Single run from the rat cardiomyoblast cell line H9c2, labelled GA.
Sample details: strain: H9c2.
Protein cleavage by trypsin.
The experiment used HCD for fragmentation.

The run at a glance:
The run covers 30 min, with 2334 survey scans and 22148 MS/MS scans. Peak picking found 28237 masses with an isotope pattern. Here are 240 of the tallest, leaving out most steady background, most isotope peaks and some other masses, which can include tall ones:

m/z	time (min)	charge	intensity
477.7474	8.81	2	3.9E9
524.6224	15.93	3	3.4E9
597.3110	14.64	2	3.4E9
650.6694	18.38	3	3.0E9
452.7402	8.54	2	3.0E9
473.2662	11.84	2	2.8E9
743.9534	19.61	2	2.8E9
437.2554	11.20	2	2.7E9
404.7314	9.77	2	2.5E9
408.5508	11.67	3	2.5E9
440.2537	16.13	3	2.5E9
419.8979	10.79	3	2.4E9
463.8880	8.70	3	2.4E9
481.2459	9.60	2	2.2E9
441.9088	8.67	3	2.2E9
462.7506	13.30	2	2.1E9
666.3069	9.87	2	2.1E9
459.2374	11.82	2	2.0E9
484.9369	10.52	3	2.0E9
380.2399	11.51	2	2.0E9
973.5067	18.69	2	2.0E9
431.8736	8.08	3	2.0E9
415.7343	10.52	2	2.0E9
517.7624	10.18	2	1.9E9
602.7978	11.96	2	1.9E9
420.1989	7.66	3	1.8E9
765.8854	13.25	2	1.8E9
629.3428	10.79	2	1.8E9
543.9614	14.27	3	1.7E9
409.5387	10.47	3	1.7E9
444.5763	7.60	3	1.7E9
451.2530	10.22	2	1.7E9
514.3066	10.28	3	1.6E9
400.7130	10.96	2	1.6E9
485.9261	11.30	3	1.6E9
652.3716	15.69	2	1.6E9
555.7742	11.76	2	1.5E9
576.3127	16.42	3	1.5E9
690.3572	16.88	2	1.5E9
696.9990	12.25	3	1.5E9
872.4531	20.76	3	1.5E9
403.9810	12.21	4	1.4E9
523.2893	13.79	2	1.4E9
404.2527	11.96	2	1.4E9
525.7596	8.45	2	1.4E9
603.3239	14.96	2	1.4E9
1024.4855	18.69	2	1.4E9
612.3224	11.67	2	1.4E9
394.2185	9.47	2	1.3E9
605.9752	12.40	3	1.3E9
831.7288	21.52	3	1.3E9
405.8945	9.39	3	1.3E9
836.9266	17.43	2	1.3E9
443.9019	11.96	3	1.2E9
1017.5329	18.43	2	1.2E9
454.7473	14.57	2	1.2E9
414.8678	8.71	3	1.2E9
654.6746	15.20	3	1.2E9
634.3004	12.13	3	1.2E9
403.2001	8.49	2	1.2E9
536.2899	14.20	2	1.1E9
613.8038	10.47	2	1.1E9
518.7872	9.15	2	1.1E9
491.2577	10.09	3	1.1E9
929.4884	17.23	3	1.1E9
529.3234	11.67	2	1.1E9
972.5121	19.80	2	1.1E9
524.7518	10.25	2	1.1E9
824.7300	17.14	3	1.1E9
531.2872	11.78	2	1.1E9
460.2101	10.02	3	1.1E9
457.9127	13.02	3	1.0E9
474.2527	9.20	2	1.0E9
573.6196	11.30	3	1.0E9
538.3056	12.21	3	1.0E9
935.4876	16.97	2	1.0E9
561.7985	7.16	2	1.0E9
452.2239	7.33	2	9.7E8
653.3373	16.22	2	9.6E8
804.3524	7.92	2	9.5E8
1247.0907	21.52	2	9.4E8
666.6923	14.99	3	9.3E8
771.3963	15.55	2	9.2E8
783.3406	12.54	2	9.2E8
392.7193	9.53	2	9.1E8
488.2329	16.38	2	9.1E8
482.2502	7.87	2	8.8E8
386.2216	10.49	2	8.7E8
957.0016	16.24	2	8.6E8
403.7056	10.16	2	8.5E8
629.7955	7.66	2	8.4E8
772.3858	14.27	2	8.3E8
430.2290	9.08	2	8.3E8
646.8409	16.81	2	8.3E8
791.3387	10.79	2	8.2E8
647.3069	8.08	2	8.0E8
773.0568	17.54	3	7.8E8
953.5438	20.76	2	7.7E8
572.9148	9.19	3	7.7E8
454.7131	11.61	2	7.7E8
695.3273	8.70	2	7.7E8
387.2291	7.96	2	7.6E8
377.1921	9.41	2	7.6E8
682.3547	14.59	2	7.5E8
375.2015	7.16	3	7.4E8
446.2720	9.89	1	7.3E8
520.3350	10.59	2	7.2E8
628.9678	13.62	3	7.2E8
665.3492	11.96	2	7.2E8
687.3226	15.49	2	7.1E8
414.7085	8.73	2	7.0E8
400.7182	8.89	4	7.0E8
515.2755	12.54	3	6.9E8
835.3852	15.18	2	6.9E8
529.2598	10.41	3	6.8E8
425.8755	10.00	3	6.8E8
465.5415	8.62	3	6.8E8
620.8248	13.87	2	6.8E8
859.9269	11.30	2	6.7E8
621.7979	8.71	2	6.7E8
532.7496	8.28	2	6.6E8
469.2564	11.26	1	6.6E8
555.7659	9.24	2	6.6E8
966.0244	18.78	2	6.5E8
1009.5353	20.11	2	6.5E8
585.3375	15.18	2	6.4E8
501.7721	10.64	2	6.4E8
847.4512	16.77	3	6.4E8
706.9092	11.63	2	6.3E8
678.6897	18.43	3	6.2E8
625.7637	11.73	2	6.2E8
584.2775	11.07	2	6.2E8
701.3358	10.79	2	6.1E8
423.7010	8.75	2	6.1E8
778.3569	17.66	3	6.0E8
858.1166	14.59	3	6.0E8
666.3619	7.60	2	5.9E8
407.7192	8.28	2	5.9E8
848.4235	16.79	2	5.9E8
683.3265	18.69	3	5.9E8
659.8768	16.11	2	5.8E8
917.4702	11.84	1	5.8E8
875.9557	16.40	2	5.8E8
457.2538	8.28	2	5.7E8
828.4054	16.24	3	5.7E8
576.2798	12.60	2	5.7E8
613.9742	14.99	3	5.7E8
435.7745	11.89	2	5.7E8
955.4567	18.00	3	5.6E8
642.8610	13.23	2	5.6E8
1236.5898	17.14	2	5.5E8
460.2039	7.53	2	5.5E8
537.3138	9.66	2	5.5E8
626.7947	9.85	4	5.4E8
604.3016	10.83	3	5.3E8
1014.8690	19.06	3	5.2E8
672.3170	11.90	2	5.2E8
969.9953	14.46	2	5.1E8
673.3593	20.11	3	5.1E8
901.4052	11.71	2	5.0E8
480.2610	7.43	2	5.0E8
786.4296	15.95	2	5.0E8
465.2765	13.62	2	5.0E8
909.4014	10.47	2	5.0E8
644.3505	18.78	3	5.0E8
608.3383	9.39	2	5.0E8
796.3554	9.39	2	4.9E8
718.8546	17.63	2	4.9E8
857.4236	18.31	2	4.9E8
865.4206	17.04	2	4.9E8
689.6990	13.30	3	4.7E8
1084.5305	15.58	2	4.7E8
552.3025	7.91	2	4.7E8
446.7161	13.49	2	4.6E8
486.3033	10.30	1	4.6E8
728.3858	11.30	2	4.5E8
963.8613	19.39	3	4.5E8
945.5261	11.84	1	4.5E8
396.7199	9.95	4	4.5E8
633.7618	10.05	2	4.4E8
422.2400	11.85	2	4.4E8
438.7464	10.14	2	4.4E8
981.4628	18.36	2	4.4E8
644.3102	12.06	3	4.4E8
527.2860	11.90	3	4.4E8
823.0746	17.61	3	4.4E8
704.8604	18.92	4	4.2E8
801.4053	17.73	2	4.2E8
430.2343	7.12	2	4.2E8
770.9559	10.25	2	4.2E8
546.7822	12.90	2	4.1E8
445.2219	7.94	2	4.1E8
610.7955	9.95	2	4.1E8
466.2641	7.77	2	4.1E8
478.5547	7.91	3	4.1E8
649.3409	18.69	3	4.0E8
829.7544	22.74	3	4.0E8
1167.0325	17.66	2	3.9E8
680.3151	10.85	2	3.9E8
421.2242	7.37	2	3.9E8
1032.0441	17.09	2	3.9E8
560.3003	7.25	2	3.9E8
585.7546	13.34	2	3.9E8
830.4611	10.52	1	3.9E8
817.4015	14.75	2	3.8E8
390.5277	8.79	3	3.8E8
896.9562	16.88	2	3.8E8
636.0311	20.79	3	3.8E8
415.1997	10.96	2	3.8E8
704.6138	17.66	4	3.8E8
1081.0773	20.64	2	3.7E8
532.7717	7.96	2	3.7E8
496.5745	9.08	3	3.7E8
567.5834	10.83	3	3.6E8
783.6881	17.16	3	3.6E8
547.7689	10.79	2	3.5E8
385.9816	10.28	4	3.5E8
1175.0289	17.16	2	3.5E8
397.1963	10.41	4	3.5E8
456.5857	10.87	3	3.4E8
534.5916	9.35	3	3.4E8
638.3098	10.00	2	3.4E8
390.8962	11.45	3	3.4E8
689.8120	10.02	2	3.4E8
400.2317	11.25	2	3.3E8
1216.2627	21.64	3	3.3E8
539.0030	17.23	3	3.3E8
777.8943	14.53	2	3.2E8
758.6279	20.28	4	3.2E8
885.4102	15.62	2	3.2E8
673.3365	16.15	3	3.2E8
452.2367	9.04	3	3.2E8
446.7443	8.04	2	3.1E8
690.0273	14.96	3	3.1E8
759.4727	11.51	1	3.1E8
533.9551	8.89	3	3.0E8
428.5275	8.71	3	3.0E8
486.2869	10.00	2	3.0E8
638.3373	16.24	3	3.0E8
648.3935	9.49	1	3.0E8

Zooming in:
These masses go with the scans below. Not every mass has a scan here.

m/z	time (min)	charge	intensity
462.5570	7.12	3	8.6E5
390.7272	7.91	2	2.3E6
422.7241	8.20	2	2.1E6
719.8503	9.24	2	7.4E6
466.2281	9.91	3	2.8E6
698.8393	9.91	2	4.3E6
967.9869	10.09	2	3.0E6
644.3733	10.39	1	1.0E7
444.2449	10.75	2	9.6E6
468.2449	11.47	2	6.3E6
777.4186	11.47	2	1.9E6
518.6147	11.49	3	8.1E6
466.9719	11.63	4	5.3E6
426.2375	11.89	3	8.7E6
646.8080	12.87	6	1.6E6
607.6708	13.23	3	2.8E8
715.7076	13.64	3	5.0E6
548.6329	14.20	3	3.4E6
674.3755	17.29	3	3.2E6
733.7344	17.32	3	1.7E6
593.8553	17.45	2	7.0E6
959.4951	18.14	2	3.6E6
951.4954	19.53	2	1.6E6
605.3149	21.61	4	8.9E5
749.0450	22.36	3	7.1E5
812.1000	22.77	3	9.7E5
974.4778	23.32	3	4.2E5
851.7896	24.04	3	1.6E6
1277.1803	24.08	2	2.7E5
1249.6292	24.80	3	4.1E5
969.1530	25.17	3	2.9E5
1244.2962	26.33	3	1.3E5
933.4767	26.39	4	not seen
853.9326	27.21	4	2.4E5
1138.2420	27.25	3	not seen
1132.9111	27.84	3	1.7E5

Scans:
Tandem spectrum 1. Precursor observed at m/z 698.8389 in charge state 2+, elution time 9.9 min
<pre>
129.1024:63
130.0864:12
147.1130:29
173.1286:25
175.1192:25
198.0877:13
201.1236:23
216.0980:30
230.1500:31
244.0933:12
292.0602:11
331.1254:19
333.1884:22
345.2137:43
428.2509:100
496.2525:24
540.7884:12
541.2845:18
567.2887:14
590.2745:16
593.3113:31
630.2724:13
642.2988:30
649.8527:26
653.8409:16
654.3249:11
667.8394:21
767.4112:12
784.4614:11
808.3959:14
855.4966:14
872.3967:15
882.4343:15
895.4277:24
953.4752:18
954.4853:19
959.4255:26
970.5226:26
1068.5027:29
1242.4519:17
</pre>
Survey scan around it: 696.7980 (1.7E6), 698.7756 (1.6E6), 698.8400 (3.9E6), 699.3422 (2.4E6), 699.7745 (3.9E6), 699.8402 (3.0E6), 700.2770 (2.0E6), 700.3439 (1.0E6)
Leading candidate: ISQDADLKT(+79.97)PTK
Posterior probability: 99%
Lower-ranked matches: nothing close
Marked peaks:
147.1130 y1 +K
345.2137 y3 +PT
654.3249 y5 +KT(+79.97)
767.4112 y6 +L
882.4343 y7 +D
953.4752 y8 +A
1068.5027 y9 +D
642.2988 y11++ +SQ
201.1236 b2 +IS
630.2724 b6
129.1024 y1-H2O
130.0864 y1-NH3
230.1500 y2-H2O
428.2509 y4-H3PO4
784.4614 y7-H3PO4
855.4966 y8-H3PO4
970.5226 y9-H3PO4
590.2745 y10-NH3++
593.3113 y11-H3PO4++
954.4853 b9-H3PO4
173.1286 a2
649.8527 p-H3PO4++
198.0877 SQ-H2O internal
216.0980 SQ internal
244.0933 QD internal
331.1254 SQD internal

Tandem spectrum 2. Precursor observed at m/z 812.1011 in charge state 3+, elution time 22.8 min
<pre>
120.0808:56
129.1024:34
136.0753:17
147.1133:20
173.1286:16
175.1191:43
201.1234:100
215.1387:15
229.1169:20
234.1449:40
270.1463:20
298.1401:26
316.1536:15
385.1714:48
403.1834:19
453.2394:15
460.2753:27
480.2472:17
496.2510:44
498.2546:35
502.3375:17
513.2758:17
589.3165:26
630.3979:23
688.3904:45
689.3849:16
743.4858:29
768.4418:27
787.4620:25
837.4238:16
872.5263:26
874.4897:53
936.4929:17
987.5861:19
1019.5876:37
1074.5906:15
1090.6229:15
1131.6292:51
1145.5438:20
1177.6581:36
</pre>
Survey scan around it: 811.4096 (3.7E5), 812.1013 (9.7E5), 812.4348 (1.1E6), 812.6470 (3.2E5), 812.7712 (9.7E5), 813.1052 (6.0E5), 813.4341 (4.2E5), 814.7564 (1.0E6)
Leading candidate: DSLSLISSLTGTQGSLSVVEAIEK
Posterior probability: 90%
Lower-ranked matches: nothing close
Marked peaks:
147.1133 y1 +K
460.2753 y4 +AIE
589.3165 y5 +E
688.3904 y6 +V
787.4620 y7 +V
874.4897 y8 +S
987.5861 y9 +L
1074.5906 y10 +S
1131.6292 y11 +G
316.1536 b3 +DSL
403.1834 b4 +S
129.1024 y1-H2O
298.1401 b3-H2O
385.1714 b4-H2O
498.2546 b5-H2O

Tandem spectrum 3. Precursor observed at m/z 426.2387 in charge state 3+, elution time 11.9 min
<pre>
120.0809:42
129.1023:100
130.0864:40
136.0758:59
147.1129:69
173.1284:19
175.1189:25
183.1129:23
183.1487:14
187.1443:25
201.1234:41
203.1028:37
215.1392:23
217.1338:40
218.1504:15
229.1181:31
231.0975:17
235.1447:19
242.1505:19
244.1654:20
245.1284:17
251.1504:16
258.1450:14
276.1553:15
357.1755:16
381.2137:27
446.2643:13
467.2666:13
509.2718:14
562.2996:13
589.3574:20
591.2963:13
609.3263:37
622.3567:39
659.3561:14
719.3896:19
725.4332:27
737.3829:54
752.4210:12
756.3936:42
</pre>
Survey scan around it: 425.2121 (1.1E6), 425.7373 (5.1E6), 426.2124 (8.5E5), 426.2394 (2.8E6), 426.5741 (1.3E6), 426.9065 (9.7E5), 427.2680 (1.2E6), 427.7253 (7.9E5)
Leading candidate: TEITLKDDLTK
Posterior probability: 99%
Lower-ranked matches: nothing close
Marked peaks:
147.1129 y1 +K
591.2963 y5
719.3896 y6 +K
467.2666 y8++ +TL
231.0975 b2 +TE
129.1023 y1-H2O
130.0864 y1-NH3
203.1028 a2
Looks chimeric with: LDLQYAK, charge 2, m/z 425.74; its peaks: y2 218.1504, b2 229.1181, y3 381.2137, y4 509.2718, y5 622.3567, y6 737.3829

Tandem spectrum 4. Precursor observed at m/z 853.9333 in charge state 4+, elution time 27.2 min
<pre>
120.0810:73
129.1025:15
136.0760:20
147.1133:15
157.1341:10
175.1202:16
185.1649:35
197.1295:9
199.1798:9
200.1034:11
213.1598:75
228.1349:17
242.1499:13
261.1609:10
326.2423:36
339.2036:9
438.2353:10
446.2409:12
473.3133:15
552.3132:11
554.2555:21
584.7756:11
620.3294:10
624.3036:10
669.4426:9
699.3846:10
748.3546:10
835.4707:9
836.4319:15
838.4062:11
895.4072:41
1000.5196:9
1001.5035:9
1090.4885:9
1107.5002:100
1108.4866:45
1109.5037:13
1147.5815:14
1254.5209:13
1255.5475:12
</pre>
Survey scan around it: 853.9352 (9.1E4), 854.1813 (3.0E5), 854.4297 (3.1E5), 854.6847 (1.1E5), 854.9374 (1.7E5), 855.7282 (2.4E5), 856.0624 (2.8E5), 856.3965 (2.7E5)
Leading candidate: VLIFPVVQQFTEAFVQALQM(+15.99)PDGPTSDSGFK
Posterior probability: 90%
Lower-ranked matches: nothing close
Marked peaks:
147.1133 y1 +K
438.2353 y4 +SGF
838.4062 y8
895.4072 y9 +G
1107.5002 y11 +PD
554.2555 y11++
1254.5209 y12 +M(+15.99)
748.3546 y14++ +LQ
213.1598 b2 +VL
326.2423 b3 +I
473.3133 b4 +F
669.4426 b6 +PV
129.1025 y1-H2O
1090.4885 y11-NH3
185.1649 a2
197.1295 PV internal
200.1034 QA internal
228.1349 VQ internal
242.1499 LQ internal
261.1609 IF internal
446.2409 AFVQ internal
552.3132 PVVQQ internal
699.3846 PVVQQF internal
120.0810 imm. F

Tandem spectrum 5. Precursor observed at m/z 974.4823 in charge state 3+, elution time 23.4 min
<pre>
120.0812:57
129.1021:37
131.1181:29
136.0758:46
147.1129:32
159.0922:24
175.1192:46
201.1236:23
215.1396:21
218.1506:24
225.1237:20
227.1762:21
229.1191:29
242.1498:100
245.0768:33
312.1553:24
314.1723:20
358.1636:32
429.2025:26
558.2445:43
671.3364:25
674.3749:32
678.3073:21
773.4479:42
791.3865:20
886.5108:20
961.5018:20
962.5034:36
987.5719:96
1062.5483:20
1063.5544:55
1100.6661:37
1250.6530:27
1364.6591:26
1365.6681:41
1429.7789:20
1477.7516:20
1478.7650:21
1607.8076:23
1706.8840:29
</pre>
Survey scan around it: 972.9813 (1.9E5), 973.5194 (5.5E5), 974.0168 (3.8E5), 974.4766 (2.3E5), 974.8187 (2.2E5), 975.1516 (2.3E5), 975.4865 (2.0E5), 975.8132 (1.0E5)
Leading candidate: EDIAEITEM(+15.99)DTEVSNQITLVEDVLAK
Posterior probability: 98%
Lower-ranked matches: nothing close
Marked peaks:
147.1129 y1 +K
218.1506 y2 +A
674.3749 y6
773.4479 y7 +V
886.5108 y8 +L
987.5719 y9 +T
1100.6661 y10 +I
1429.7789 y13 +SNQ
245.0768 b2 +ED
358.1636 b3 +I
429.2025 b4 +A
558.2445 b5 +E
671.3364 b6 +I
129.1021 y1-H2O
201.1236 y2-NH3
314.1723 IAE internal

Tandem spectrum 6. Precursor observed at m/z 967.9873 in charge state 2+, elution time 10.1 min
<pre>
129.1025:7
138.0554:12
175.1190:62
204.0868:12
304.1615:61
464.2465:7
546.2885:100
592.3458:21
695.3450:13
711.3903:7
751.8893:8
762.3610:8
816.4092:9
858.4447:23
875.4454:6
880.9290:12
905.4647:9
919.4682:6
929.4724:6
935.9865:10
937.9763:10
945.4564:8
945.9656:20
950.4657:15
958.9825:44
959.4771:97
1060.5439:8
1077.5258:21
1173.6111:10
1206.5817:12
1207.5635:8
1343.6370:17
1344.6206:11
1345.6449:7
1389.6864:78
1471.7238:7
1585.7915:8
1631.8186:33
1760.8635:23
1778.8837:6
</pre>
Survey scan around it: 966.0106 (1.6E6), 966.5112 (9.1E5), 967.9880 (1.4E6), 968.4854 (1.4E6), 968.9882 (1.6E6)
Leading candidate: KLKEQYQDLQMPEER
Posterior probability: 60%
Lower-ranked matches: nothing close
Marked peaks:
175.1190 y1 +R
304.1615 y2 +E
751.8893 b12++
1631.8186 b13 +E
816.4092 b13++
1760.8635 b14 +E
880.9290 b14++
958.9825 p-H2O++
959.4771 p-NH3++

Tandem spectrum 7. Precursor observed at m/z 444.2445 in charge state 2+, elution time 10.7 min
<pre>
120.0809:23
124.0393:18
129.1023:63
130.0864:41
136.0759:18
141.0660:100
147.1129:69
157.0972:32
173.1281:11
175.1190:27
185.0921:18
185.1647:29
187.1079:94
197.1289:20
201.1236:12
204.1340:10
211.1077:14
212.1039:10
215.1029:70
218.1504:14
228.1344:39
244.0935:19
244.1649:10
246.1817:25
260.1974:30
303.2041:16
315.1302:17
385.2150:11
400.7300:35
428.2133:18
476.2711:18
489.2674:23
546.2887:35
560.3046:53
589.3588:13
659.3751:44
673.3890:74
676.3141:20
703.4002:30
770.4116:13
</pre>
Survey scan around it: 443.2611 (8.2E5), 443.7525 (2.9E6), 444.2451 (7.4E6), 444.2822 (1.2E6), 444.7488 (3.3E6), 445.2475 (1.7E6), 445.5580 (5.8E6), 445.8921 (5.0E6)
Leading candidate: SPNLSEIK
Posterior probability: 99%
Lower-ranked matches: nothing close
Marked peaks:
147.1129 y1 +K
260.1974 y2 +I
476.2711 y4 +SE
589.3588 y5 +L
703.4002 y6 +N
400.7300 y7++ +P
185.0921 b2 +SP
129.1023 y1-H2O
130.0864 y1-NH3
157.0972 a2
Looks chimeric with: VQIGADGVK, charge 2, m/z 443.75; its peaks: b2 228.1344, y2 246.1817, y3 303.2041, y5 489.2674, y6 546.2887, y7 659.3751

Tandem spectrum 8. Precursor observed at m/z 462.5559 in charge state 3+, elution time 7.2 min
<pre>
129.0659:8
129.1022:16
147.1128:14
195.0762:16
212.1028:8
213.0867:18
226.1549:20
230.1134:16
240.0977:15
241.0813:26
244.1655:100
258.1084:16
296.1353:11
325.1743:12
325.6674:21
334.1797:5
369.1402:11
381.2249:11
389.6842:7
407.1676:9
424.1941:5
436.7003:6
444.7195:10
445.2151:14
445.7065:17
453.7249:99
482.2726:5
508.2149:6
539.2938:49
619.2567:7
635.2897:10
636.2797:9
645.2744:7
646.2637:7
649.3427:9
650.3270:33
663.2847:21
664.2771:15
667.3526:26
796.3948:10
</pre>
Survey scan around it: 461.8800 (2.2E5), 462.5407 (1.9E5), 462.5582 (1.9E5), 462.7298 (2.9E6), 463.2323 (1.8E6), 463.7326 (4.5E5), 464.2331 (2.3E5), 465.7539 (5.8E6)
Leading candidate: no reliable match

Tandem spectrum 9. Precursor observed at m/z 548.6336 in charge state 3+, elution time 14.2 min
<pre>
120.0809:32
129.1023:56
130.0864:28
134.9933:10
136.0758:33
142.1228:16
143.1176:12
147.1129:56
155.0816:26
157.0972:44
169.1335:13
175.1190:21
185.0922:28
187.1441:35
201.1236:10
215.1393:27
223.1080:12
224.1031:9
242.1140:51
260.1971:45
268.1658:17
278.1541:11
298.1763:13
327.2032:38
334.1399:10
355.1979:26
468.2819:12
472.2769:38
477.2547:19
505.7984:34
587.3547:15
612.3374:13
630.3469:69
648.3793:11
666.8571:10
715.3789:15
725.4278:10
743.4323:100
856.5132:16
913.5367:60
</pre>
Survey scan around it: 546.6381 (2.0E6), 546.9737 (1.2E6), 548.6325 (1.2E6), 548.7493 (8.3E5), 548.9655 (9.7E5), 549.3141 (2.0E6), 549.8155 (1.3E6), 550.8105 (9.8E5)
Leading candidate: LTPGVEYHVSVIAMK
Posterior probability: 90%
Lower-ranked matches: nothing close
Marked peaks:
147.1129 y1 +K
278.1541 y2 +M
648.3793 y6
666.8571 y12++
715.3789 y13++ +P
477.2547 y13+++
215.1393 b2 +LT
468.2819 b5 +PGV
129.1023 y1-H2O
130.0864 y1-NH3
187.1441 a2
136.0758 imm. Y
Looks chimeric with: SPGLLGTPDLK, charge 2, m/z 549.31; its peaks: b2 185.0922, b3 242.1140, y2 260.1971, b4 355.1979, y4 472.2769, y6 630.3469, y7 743.4323, y8 856.5132, y9 913.5367

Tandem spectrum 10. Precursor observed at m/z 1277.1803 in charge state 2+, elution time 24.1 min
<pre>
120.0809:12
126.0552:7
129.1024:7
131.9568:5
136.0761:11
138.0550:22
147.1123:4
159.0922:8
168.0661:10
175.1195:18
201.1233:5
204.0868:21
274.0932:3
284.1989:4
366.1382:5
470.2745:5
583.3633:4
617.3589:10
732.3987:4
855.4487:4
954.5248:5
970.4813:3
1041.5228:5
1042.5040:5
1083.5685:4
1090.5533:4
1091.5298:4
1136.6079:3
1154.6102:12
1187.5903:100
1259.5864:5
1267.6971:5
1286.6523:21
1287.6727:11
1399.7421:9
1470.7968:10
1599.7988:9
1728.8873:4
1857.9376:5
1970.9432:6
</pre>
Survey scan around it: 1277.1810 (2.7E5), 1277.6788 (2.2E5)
Leading candidate: GLLWLLEEEALVPGATEDTLLDR
Posterior probability: 90%
Lower-ranked matches: GLLWLLEEEALVPGASEDTLLER, 10%
Marked peaks, assuming the first:
175.1195 y1 +R
617.3589 y5
732.3987 y6 +D
1090.5533 y10
1187.5903 y11 +P
1286.6523 y12 +V
1399.7421 y13 +L
1470.7968 y14 +A
1599.7988 y15 +E
1728.8873 y16 +E
1857.9376 y17 +E
284.1989 b3 +GLL
470.2745 b4 +W
583.3633 b5 +L
954.5248 b8 +LEE
1083.5685 b9 +E
1154.6102 b10 +A
1267.6971 b11 +L
1136.6079 b10-H2O
159.0922 imm. W

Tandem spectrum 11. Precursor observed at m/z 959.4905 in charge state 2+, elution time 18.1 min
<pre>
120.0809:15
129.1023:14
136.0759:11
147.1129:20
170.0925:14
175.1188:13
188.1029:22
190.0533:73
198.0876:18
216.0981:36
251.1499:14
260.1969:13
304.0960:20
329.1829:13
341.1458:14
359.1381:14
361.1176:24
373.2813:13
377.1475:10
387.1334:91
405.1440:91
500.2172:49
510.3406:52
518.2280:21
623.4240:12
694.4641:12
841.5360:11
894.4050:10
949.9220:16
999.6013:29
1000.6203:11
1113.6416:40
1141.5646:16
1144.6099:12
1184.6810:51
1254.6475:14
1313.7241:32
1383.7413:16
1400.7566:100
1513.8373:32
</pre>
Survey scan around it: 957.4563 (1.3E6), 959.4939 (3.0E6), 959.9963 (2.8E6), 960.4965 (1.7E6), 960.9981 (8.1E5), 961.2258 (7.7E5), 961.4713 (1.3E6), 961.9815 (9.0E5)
Leading candidate: (+42.01)-M(+15.99)NTLSEANGTFAIHLLK
Posterior probability: 99%
Lower-ranked matches: nothing close
Marked peaks:
147.1129 y1 +K
260.1969 y2 +L
373.2813 y3 +L
510.3406 y4 +H
623.4240 y5 +I
694.4641 y6 +A
841.5360 y7 +F
999.6013 y9 +GT
1113.6416 y10 +N
1184.6810 y11 +A
1313.7241 y12 +E
1400.7566 y13 +S
1513.8373 y14 +L
190.0533 b1 +(+42.01)-M(+15.99)
304.0960 b2 +N
405.1440 b3 +T
518.2280 b4 +L
129.1023 y1-H2O
341.1458 b3-CH4SO
387.1334 b3-H2O
500.2172 b4-H2O
377.1475 a3
188.1029 NT-CO internal
198.0876 NT-H2O internal
216.0981 NT internal
251.1499 IH internal
329.1829 NTL internal
120.0809 imm. F

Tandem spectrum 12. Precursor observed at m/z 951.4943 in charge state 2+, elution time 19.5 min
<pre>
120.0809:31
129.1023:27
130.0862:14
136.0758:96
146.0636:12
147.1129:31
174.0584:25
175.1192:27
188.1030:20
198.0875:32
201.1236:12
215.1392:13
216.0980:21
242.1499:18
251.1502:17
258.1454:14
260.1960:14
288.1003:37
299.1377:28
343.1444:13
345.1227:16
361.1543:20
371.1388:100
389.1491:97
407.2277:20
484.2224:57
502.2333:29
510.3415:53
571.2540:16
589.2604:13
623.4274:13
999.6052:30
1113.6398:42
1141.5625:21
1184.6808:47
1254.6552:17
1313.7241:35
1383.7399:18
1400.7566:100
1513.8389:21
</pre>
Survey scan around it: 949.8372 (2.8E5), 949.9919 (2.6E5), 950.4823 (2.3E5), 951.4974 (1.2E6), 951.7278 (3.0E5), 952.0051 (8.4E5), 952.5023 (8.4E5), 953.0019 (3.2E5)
Compared with scan 11, the neutral mass is about 15.99 Da lighter. Shared peaks include scan 11's y4, y5, y9, y10, y11, y12, y13 and y14. Moved by the same mass: scan 11's b1 to 174.0584, b2 to 288.1003, b3 to 389.1491, b4 to 502.2333.
Leading candidate: (+42.01)-MNTLSEANGTFAIHLLK
Posterior probability: 99%
Lower-ranked matches: nothing close
Marked peaks:
147.1129 y1 +K
260.1960 y2 +L
510.3415 y4 +HL
623.4274 y5 +I
999.6052 y9
1113.6398 y10 +N
1184.6808 y11 +A
1313.7241 y12 +E
1400.7566 y13 +S
1513.8389 y14 +L
174.0584 b1 +(+42.01)-M
288.1003 b2 +N
389.1491 b3 +T
502.2333 b4 +L
589.2604 b5 +S
129.1023 y1-H2O
130.0862 y1-NH3
1383.7399 y13-NH3
371.1388 b3-H2O
484.2224 b4-H2O
571.2540 b5-H2O
146.0636 a1
361.1543 a3
188.1030 NT-CO internal
198.0875 NT-H2O internal
201.1236 LS internal
215.1392 TL internal
216.0980 NT internal
251.1502 IH internal
120.0809 imm. F

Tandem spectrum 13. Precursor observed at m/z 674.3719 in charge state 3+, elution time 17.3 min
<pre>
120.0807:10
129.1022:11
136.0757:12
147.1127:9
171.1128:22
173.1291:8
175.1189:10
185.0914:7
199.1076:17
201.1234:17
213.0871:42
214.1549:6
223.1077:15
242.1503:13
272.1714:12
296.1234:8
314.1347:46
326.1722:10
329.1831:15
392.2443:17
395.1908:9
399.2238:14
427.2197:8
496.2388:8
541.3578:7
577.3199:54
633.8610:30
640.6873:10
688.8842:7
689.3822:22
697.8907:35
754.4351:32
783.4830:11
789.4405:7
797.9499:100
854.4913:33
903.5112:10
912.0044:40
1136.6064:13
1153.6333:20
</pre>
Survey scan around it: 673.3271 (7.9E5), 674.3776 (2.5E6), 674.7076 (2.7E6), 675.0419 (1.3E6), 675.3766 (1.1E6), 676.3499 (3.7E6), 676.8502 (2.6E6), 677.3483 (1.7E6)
Leading candidate: TPDISIQLPSADLELRPR
Posterior probability: 99%
Lower-ranked matches: nothing close
Marked peaks:
175.1189 y1 +R
272.1714 y2 +P
541.3578 y4 +LR
783.4830 y6 +LE
392.2443 y6++
1153.6333 y10
577.3199 y10++
633.8610 y11++ +L
697.8907 y12++ +Q
754.4351 y13++ +I
797.9499 y14++ +S
854.4913 y15++ +I
912.0044 y16++ +D
640.6873 y17+++ +P
199.1076 b2 +TP
314.1347 b3 +D
427.2197 b4 +I
1136.6064 y10-NH3
688.8842 y12-H2O++
689.3822 y12-NH3++
789.4405 y14-NH3++
296.1234 b3-H2O
496.2388 b5-H2O
171.1128 a2
399.2238 a4
173.1291 IS-CO internal
185.0914 PS internal
201.1234 IS internal
213.0871 PD internal
214.1549 IQ-CO internal
242.1503 IQ internal
326.1722 PDI internal
329.1831 SIQ internal

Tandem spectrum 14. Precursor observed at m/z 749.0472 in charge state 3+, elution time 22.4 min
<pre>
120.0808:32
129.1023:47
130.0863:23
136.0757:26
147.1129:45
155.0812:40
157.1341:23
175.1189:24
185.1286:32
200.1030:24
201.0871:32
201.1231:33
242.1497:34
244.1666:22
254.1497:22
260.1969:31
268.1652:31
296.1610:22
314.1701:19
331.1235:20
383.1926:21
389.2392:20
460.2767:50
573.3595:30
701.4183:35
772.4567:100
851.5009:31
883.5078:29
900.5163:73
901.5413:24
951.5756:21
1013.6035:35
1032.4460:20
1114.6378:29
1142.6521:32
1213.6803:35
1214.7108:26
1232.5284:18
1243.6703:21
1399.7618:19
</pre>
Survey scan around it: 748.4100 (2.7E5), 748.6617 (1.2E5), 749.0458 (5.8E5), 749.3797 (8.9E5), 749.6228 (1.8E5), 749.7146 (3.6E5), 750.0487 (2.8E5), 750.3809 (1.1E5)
Leading candidate: GDSTDLSDQIAELQAQIAELK
Posterior probability: 99%
Lower-ranked matches: nothing close
Marked peaks:
147.1129 y1 +K
260.1969 y2 +L
389.2392 y3 +E
460.2767 y4 +A
573.3595 y5 +I
701.4183 y6 +Q
772.4567 y7 +A
900.5163 y8 +Q
1013.6035 y9 +L
1142.6521 y10 +E
1213.6803 y11 +A
1032.4460 b10
1232.5284 b12 +AE
129.1023 y1-H2O
130.0863 y1-NH3
157.1341 IA-CO internal
185.1286 IA internal
200.1030 QA internal
201.0871 AE internal
201.1231 LS internal
242.1497 QI internal
296.1610 IAE-H2O internal
314.1701 IAE internal
331.1235 SDQ internal

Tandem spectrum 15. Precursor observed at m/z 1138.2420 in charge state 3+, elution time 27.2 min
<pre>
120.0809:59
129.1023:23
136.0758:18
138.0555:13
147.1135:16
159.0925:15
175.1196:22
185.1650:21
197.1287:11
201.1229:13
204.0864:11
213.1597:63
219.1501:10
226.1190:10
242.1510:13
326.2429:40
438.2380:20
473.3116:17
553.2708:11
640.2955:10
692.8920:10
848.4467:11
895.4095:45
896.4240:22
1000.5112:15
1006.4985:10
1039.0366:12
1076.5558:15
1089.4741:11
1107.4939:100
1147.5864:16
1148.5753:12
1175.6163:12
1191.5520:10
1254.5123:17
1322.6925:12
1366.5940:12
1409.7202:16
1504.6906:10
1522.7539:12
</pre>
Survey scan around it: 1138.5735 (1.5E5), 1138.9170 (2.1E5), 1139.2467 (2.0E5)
Same neutral mass as scan 4, at another charge and at about the same time. The peaks in common include that scan's b2, b3, b4, y1, y4, y9, y11 and y12.
Leading candidate: VLIFPVVQQFTEAFVQALQM(+15.99)PDGPTSDSGFK
Posterior probability: 90%
Lower-ranked matches: nothing close
Marked peaks:
147.1135 y1 +K
438.2380 y4 +SGF
553.2708 y5 +D
640.2955 y6 +S
895.4095 y9 +GPT
1107.4939 y11 +PD
1254.5123 y12 +M(+15.99)
213.1597 b2 +VL
326.2429 b3 +I
473.3116 b4 +F
129.1023 y1-H2O
1089.4741 y11-H2O
185.1650 a2
197.1287 PV internal
242.1510 LQ internal
120.0809 imm. F

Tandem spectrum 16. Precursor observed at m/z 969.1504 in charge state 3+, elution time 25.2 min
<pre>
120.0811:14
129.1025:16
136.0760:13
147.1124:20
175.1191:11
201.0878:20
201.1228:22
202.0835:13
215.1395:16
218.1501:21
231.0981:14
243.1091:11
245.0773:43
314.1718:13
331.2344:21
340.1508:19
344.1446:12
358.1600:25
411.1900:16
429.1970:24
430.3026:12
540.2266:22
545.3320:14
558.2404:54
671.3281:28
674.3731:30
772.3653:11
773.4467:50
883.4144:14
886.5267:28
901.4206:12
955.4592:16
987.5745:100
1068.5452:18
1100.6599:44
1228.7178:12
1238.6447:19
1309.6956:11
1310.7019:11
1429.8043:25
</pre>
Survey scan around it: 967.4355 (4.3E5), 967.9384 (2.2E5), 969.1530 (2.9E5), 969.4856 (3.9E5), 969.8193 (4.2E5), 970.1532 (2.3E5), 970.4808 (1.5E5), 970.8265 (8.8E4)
Against scan 5, this peptide measures about 16.00 Da lighter. The peaks in common include scan 5's y1, y2, y6, y7, y8, y9, y10 and y13.
Leading candidate: EDIAEITEMDTEVSNQITLVEDVLAK
Posterior probability: 99%
Lower-ranked matches: nothing close
Marked peaks:
147.1124 y1 +K
218.1501 y2 +A
331.2344 y3 +L
430.3026 y4 +V
545.3320 y5 +D
674.3731 y6 +E
773.4467 y7 +V
886.5267 y8 +L
987.5745 y9 +T
1100.6599 y10 +I
1228.7178 y11 +Q
1429.8043 y13 +SN
245.0773 b2 +ED
358.1600 b3 +I
429.1970 b4 +A
558.2404 b5 +E
671.3281 b6 +I
772.3653 b7 +T
901.4206 b8 +E
129.1025 y1-H2O
201.1228 y2-NH3
340.1508 b3-H2O
411.1900 b4-H2O
540.2266 b5-H2O
883.4144 b8-H2O
201.0878 AE internal
202.0835 SN internal
215.1395 IT internal
231.0981 TE internal
243.1091 NQ internal
314.1718 IAE internal
344.1446 VED internal

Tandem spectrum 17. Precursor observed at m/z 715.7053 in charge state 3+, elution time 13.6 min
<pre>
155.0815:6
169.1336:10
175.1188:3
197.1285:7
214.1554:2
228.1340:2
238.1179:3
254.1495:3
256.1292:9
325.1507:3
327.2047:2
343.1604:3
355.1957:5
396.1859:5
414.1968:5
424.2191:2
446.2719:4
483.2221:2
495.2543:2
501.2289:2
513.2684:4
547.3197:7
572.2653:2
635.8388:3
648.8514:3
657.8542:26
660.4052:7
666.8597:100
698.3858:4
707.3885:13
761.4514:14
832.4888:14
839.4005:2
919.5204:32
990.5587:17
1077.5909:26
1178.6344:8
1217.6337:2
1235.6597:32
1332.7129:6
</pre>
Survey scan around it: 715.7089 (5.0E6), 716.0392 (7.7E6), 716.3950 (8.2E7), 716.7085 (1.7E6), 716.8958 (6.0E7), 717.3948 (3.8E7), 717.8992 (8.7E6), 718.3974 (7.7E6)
Leading candidate: QLLLDSQSQLEEAKSEAQK
Posterior probability: 60%
Lower-ranked matches: nothing close
Marked peaks:
839.4005 y15++
214.1554 a2
Looks chimeric with: VPGTSASATLTGLTR, charge 2, m/z 716.39; its peaks: y1 175.1188, b2 197.1285, b3 254.1495, b4 355.1957, y4 446.2719, b6 513.2684, y5 547.3197, y6 660.4052, y7 761.4514, y8 832.4888, y9 919.5204, y10 990.5587, y11 1077.5909, y12 1178.6344, y13 1235.6597, y14 1332.7129

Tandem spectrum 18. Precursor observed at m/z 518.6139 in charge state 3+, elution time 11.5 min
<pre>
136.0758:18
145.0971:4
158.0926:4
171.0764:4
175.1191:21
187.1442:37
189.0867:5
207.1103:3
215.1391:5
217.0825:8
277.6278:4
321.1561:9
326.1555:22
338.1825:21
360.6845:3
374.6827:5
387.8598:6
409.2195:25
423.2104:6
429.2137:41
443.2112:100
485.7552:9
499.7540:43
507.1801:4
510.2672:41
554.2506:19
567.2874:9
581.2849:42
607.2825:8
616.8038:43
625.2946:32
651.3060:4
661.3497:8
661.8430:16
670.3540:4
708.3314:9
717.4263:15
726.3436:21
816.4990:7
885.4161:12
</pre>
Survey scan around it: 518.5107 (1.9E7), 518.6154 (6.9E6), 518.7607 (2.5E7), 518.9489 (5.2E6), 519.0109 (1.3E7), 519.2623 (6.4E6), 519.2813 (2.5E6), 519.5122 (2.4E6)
Leading candidate: TLQEEHVTVTQLR
Posterior probability: 90%
Lower-ranked matches: nothing close
Marked peaks:
175.1191 y1 +R
717.4263 y6
816.4990 y7 +V
670.3540 y11++
215.1391 b2 +TL
158.0926 y1-NH3
661.3497 y11-H2O++
661.8430 y11-NH3++
510.2672 b9-H2O++
187.1442 a2
Looks chimeric with: RHEMPPHIYAITDTAYR, charge 4, m/z 518.51; its peaks: y2 338.1825, y3 409.2195, b3 423.2104, b4 554.2506, y5 625.2946, b5 651.3060, y6 726.3436, b7 885.4161

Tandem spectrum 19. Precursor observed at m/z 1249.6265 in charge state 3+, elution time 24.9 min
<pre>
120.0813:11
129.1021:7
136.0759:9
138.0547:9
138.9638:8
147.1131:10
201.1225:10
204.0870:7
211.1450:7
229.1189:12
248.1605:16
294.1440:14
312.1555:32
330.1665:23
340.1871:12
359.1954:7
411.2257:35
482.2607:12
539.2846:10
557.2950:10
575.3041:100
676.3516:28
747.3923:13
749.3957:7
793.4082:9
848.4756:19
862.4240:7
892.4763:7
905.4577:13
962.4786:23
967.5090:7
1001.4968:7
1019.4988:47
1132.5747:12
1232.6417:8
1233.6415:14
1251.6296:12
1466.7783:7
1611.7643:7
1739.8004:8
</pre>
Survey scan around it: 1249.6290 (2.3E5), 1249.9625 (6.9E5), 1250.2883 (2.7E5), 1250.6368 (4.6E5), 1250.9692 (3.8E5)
Leading candidate: EVTVPLEAAGPLVSDMTAILETEM(+15.99)TLGGGTATPTETK
Posterior probability: 80%
Lower-ranked matches: EVTVPLEAAGPLVSDM(+15.99)TAILETEMTLGGGTATPTETK, 5%
Marked peaks, assuming the first:
147.1131 y1 +K
248.1605 y2 +T
575.3041 y5 +PTE
676.3516 y6 +T
747.3923 y7 +A
905.4577 y9 +GT
962.4786 y10 +G
1019.4988 y11 +G
1132.5747 y12 +L
1233.6415 y13 +T
1739.8004 y17
229.1189 b2 +EV
330.1665 b3 +T
967.5090 b10
129.1021 y1-H2O
359.1954 y3-H2O
557.2950 y5-H2O
1001.4968 y11-H2O
312.1555 b3-H2O
411.2257 b4-H2O
892.4763 b9-H2O
201.1225 a2
211.1450 PL internal
340.1871 PLE internal
482.2607 PLEAA internal
539.2846 PLEAAG internal

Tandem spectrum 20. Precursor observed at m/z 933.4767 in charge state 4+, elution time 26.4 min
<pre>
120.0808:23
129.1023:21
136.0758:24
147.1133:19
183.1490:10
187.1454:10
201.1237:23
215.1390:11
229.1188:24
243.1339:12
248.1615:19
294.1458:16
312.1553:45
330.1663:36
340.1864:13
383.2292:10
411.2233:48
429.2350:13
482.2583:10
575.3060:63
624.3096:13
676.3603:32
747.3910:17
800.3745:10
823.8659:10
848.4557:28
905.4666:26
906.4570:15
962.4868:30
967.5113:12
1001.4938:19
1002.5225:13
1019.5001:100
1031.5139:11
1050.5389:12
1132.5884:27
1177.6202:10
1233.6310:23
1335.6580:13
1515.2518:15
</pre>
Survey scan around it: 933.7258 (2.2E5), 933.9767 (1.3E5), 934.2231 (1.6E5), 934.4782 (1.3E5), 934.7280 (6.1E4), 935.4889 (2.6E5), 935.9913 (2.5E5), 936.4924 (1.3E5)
Leading candidate: EVTVPLEAAGPLVSDMTAILETEMTLGGGTATPTETK
Posterior probability: 90%
Lower-ranked matches: nothing close
Marked peaks:
147.1133 y1 +K
248.1615 y2 +T
575.3060 y5 +PTE
676.3603 y6 +T
747.3910 y7 +A
905.4666 y9 +GT
962.4868 y10 +G
1019.5001 y11 +G
1132.5884 y12 +L
1233.6310 y13 +T
229.1188 b2 +EV
330.1663 b3 +T
429.2350 b4 +V
967.5113 b10
129.1023 y1-H2O
1001.4938 y11-H2O
312.1553 b3-H2O
411.2233 b4-H2O
201.1237 a2
187.1454 TL-CO internal
215.1390 TL internal
243.1339 LE internal
340.1864 PLE internal

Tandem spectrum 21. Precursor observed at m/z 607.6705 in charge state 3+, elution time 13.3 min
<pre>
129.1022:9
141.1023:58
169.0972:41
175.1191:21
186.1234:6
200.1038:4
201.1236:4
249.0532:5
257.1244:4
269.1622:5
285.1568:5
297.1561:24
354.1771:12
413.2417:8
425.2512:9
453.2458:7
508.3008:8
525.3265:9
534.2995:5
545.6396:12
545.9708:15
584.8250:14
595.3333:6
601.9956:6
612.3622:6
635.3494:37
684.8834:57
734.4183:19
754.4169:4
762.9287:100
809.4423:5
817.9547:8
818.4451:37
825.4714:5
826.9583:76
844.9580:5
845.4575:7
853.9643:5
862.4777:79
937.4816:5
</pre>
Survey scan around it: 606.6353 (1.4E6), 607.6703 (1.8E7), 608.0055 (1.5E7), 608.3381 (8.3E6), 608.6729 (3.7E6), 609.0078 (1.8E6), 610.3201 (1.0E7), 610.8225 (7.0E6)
Leading candidate: not identified

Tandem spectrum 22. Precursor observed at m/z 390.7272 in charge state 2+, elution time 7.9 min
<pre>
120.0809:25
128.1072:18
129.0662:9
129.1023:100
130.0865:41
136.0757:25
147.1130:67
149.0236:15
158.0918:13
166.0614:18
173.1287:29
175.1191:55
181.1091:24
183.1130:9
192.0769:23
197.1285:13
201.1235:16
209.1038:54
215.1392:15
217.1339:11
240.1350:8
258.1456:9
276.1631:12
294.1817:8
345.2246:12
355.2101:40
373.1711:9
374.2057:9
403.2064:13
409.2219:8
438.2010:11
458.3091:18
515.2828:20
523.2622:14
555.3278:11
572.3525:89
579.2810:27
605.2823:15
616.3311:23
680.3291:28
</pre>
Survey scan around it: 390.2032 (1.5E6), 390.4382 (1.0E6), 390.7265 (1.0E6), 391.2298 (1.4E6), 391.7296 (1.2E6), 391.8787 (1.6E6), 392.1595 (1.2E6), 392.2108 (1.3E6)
Leading candidate: AHNLGIR
Posterior probability: 90%
Lower-ranked matches: nothing close
Marked peaks:
175.1191 y1 +R
345.2246 y3 +GI
458.3091 y4 +L
572.3525 y5 +N
355.2101 y6++ +H
209.1038 b2 +AH
158.0918 y1-NH3
555.3278 y5-NH3
181.1091 a2

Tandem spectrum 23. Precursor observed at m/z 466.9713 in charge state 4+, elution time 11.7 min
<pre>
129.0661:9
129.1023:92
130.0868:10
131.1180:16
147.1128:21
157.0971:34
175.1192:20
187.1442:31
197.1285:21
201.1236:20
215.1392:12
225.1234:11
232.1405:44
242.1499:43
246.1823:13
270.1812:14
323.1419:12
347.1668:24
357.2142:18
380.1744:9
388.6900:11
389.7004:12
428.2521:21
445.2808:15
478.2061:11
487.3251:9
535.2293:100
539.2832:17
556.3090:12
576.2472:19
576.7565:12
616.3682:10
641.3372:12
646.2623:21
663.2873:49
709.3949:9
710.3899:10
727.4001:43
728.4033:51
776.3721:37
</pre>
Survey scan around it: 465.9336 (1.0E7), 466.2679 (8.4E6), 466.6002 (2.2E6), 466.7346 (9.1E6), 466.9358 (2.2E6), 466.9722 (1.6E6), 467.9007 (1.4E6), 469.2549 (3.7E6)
Leading candidate: TIEEQLDEEHLESHR
Posterior probability: 90%
Lower-ranked matches: nothing close
Marked peaks:
175.1192 y1 +R
641.3372 y5
389.7004 y6++ +H
215.1392 b2 +TI
197.1285 b2-H2O
187.1442 a2

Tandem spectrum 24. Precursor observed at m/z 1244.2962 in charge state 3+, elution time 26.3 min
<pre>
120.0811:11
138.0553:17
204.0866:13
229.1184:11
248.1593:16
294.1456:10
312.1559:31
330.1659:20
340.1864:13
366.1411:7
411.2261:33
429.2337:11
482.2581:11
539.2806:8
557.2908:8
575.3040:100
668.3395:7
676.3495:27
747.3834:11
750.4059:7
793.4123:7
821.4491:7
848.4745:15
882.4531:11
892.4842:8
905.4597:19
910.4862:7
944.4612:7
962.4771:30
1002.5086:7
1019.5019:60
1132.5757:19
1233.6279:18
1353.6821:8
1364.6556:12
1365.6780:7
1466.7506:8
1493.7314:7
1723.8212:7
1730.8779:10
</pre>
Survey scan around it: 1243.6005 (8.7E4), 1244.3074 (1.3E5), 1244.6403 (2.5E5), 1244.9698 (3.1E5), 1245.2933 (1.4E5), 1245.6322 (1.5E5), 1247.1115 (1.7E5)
Same neutral mass as scan 20, at another charge and at about the same time. The peaks in common include that scan's y5, y6, y7, y9, y10, y11, y12 and y13.
Leading candidate: EVTVPLEAAGPLVSDMTAILETEMTLGGGTATPTETK
Posterior probability: 90%
Lower-ranked matches: nothing close
Marked peaks:
248.1593 y2 +TK
575.3040 y5 +PTE
676.3495 y6 +T
747.3834 y7 +A
905.4597 y9 +GT
962.4771 y10 +G
1019.5019 y11 +G
1132.5757 y12 +L
1233.6279 y13 +T
1364.6556 y14 +M
1493.7314 y15 +E
1723.8212 y17 +ET
229.1184 b2 +EV
330.1659 b3 +T
429.2337 b4 +V
910.4862 b9
557.2908 y5-H2O
944.4612 y10-H2O
1002.5086 y20-NH3++
312.1559 b3-H2O
411.2261 b4-H2O
750.4059 b7-H2O
821.4491 b8-H2O
892.4842 b9-H2O
340.1864 PLE internal
482.2581 PLEAA internal
539.2806 PLEAAG internal

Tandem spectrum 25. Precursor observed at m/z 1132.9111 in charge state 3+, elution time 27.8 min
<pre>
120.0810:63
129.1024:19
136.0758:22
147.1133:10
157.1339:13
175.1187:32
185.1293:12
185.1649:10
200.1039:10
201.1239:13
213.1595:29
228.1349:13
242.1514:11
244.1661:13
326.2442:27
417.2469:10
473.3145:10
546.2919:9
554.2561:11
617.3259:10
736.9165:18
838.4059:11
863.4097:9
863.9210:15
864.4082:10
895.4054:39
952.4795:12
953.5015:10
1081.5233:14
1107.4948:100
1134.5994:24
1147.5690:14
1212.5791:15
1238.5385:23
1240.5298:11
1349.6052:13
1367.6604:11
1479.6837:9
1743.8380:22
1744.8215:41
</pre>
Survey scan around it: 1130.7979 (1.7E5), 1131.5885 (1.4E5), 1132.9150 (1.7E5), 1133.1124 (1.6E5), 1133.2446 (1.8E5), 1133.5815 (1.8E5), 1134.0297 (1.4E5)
Against scan 4, this peptide measures about 15.99 Da lighter. The peaks in common include scan 4's b2, b3, b4, y1, y8, y9, y11 and y11++. Moved by the same mass: that scan's y12 to 1238.5385.
Leading candidate: VLIFPVVQQFTEAFVQALQMPDGPTSDSGFK
Posterior probability: 90%
Lower-ranked matches: nothing close
Marked peaks:
147.1133 y1 +K
838.4059 y8
895.4054 y9 +G
1107.4948 y11 +PD
554.2561 y11++
1238.5385 y12 +M
1479.6837 y14 +LQ
213.1595 b2 +VL
326.2442 b3 +I
473.3145 b4 +F
129.1024 y1-H2O
185.1649 a2
157.1339 AL-CO internal
185.1293 AL internal
200.1039 QA internal
228.1349 VQ internal
242.1514 LQ internal
120.0810 imm. F

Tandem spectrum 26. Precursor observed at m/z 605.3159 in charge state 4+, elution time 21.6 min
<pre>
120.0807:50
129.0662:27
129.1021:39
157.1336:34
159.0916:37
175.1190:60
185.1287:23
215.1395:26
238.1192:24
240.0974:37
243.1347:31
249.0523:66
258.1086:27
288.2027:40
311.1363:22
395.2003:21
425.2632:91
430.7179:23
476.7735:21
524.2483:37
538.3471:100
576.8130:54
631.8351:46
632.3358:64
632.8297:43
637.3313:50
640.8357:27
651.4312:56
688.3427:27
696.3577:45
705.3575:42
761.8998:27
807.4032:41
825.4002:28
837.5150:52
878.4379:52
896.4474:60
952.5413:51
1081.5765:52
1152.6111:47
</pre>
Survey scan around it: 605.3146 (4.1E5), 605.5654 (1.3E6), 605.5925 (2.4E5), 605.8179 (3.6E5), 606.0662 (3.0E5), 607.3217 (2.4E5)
Leading candidate: LGHSELSTALEQAEDWLLHLR
Posterior probability: 99%
Lower-ranked matches: nothing close
Marked peaks:
175.1190 y1 +R
288.2027 y2 +L
425.2632 y3 +H
538.3471 y4 +L
651.4312 y5 +L
837.5150 y6 +W
952.5413 y7 +D
476.7735 y7++
1081.5765 y8 +E
1152.6111 y9 +A
576.8130 y9++
640.8357 y10++ +Q
705.3575 y11++ +E
761.8998 y12++ +L
632.3358 y16+++
395.2003 b4
524.2483 b5 +E
637.3313 b6 +L
825.4002 b8 +ST
896.4474 b9 +A
631.8351 y10-H2O++
696.3577 y11-H2O++
807.4032 b8-H2O
878.4379 b9-H2O
157.1336 AL-CO internal
185.1287 AL internal
215.1395 EL-CO internal
240.0974 EQ-H2O internal
243.1347 EL internal
258.1086 EQ internal
159.0916 imm. W

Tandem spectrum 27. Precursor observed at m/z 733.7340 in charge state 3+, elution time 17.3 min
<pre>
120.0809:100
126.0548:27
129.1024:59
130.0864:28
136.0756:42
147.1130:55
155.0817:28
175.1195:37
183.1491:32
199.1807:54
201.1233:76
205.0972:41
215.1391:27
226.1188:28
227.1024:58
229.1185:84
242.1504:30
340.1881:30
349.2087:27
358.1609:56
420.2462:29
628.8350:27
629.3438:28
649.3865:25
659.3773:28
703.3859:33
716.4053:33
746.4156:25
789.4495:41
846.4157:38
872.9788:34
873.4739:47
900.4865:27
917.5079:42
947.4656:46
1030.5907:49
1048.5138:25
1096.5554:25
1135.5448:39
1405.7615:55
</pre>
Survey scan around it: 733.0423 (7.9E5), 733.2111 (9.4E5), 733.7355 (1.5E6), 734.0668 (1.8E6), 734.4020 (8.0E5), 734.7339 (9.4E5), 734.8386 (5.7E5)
Leading candidate: LLSDTVASDPGILQQQLATTK
Posterior probability: 90%
Lower-ranked matches: nothing close
Marked peaks:
147.1130 y1 +K
349.2087 y3 +TT
420.2462 y4 +A
789.4495 y7 +QQL
917.5079 y8 +Q
1030.5907 y9 +L
129.1024 y1-H2O
130.0864 y1-NH3
900.4865 y8-NH3
199.1807 a2

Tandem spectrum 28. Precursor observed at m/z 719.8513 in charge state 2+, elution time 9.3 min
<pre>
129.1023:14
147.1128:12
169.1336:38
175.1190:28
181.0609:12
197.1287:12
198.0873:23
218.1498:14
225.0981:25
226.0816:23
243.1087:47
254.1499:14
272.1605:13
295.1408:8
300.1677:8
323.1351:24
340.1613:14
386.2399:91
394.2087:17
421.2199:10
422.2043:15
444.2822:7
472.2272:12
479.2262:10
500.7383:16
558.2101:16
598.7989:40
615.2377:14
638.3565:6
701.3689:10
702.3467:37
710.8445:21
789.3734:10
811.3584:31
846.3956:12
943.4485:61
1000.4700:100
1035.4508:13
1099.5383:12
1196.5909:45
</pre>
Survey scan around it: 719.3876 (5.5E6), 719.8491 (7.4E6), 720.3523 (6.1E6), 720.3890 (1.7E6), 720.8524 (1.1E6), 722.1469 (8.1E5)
Leading candidate: QNPVGPGSSGGDPAAK
Posterior probability: 99%
Lower-ranked matches: nothing close
Marked peaks:
147.1128 y1 +K
218.1498 y2 +A
386.2399 y4 +PA
702.3467 y8
789.3734 y9 +S
846.3956 y10 +G
943.4485 y11 +P
472.2272 y11++
1000.4700 y12 +G
500.7383 y12++
1099.5383 y13 +V
1196.5909 y14 +P
598.7989 y14++
243.1087 b2 +QN
340.1613 b3 +P
129.1023 y1-H2O
272.1605 y3-NH3
225.0981 b2-H2O
226.0816 b2-NH3
323.1351 b3-NH3
421.2199 b4-H2O
422.2043 b4-NH3
479.2262 b5-NH3
1035.4508 b12-H2O
710.8445 p-H2O++
169.1336 PV-CO internal
197.1287 PV internal
254.1499 PVG internal

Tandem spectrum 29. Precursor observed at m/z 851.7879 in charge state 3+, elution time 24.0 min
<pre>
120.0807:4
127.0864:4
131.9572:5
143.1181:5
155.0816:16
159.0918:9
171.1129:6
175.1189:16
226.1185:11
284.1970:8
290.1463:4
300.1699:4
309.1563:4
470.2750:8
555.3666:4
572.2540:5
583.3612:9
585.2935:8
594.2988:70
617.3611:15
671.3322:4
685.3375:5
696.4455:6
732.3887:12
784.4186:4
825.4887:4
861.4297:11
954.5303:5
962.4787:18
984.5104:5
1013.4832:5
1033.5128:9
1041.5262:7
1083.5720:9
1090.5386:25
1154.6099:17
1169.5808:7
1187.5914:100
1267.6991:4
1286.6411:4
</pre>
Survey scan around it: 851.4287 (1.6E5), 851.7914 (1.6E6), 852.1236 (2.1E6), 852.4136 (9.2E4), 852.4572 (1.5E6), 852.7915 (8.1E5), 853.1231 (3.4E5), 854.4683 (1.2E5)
The same neutral mass as scan 10, in a different charge state and at about the same time. The peaks in common include scan 10's b9, b10, b11, y1, y5, y6, y10 and y11.
Leading candidate: GLLWLLEEEALVPGATEDTLLDR
Posterior probability: 99%
Lower-ranked matches: nothing close
Marked peaks:
175.1189 y1 +R
290.1463 y2 +D
617.3611 y5 +TLL
732.3887 y6 +D
861.4297 y7 +E
962.4787 y8 +T
1033.5128 y9 +A
1090.5386 y10 +G
1187.5914 y11 +P
594.2988 y11++
171.1129 b2 +GL
284.1970 b3 +L
470.2750 b4 +W
583.3612 b5 +L
696.4455 b6 +L
825.4887 b7 +E
954.5303 b8 +E
1083.5720 b9 +E
1154.6099 b10 +A
1267.6991 b11 +L
1169.5808 y11-H2O
585.2935 y11-H2O++
143.1181 a2
555.3666 a5
127.0864 PG-CO internal
155.0816 PG internal
226.1185 PGA internal
300.1699 LW internal
159.0918 imm. W

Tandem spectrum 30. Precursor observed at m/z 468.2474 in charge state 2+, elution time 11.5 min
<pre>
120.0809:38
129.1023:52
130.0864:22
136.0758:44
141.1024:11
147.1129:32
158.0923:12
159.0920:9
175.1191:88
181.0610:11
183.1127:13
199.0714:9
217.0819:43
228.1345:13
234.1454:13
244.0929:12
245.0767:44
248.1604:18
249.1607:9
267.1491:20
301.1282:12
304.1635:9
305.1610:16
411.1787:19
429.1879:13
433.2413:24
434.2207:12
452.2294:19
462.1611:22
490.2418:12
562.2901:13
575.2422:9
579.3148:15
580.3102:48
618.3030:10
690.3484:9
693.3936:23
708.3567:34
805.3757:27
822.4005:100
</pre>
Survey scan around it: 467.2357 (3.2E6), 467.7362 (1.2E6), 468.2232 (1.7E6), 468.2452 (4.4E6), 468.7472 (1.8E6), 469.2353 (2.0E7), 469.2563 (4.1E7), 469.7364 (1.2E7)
Leading candidate: LNQLYER
Posterior probability: 80%
Lower-ranked matches: nothing close
Marked peaks:
175.1191 y1 +R
304.1635 y2 +E
580.3102 y4 +LY
708.3567 y5 +Q
822.4005 y6 +N
228.1345 b2 +LN
158.0923 y1-NH3
562.2901 y4-H2O
690.3484 y5-H2O
805.3757 y6-NH3
136.0758 imm. Y

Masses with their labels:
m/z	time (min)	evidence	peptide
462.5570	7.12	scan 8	no label
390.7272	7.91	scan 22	AHNLGIR
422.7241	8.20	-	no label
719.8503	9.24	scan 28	QNPVGPGSSGGDPAAK
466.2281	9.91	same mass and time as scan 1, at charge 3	ISQDADLKT(+79.97)PTK
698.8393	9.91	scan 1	ISQDADLKT(+79.97)PTK
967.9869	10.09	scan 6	KLKEQYQDLQMPEER (uncertain)
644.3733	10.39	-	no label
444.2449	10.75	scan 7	SPNLSEIK
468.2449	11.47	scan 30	LNQLYER (uncertain)
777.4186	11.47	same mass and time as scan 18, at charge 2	TLQEEHVTVTQLR
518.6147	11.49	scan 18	TLQEEHVTVTQLR
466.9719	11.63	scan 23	TIEEQLDEEHLESHR
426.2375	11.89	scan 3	TEITLKDDLTK
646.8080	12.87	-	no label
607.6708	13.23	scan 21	no label
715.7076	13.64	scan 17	QLLLDSQSQLEEAKSEAQK (uncertain)
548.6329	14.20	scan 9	LTPGVEYHVSVIAMK
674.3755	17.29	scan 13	TPDISIQLPSADLELRPR
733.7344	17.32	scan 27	LLSDTVASDPGILQQQLATTK
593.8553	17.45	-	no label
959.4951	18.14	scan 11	(+42.01)-M(+15.99)NTLSEANGTFAIHLLK
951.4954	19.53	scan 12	(+42.01)-MNTLSEANGTFAIHLLK
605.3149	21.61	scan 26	LGHSELSTALEQAEDWLLHLR
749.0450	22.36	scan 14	GDSTDLSDQIAELQAQIAELK
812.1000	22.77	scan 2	DSLSLISSLTGTQGSLSVVEAIEK
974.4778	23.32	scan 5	EDIAEITEM(+15.99)DTEVSNQITLVEDVLAK
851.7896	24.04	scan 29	GLLWLLEEEALVPGATEDTLLDR
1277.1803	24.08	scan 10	GLLWLLEEEALVPGATEDTLLDR
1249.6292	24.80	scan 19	EVTVPLEAAGPLVSDMTAILETEM(+15.99)TLGGGTATPTETK (site uncertain)
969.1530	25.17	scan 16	EDIAEITEMDTEVSNQITLVEDVLAK
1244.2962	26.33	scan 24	EVTVPLEAAGPLVSDMTAILETEMTLGGGTATPTETK
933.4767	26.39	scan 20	EVTVPLEAAGPLVSDMTAILETEMTLGGGTATPTETK
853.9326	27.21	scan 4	VLIFPVVQQFTEAFVQALQM(+15.99)PDGPTSDSGFK
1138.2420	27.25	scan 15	VLIFPVVQQFTEAFVQALQM(+15.99)PDGPTSDSGFK
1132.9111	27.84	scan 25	VLIFPVVQQFTEAFVQALQMPDGPTSDSGFK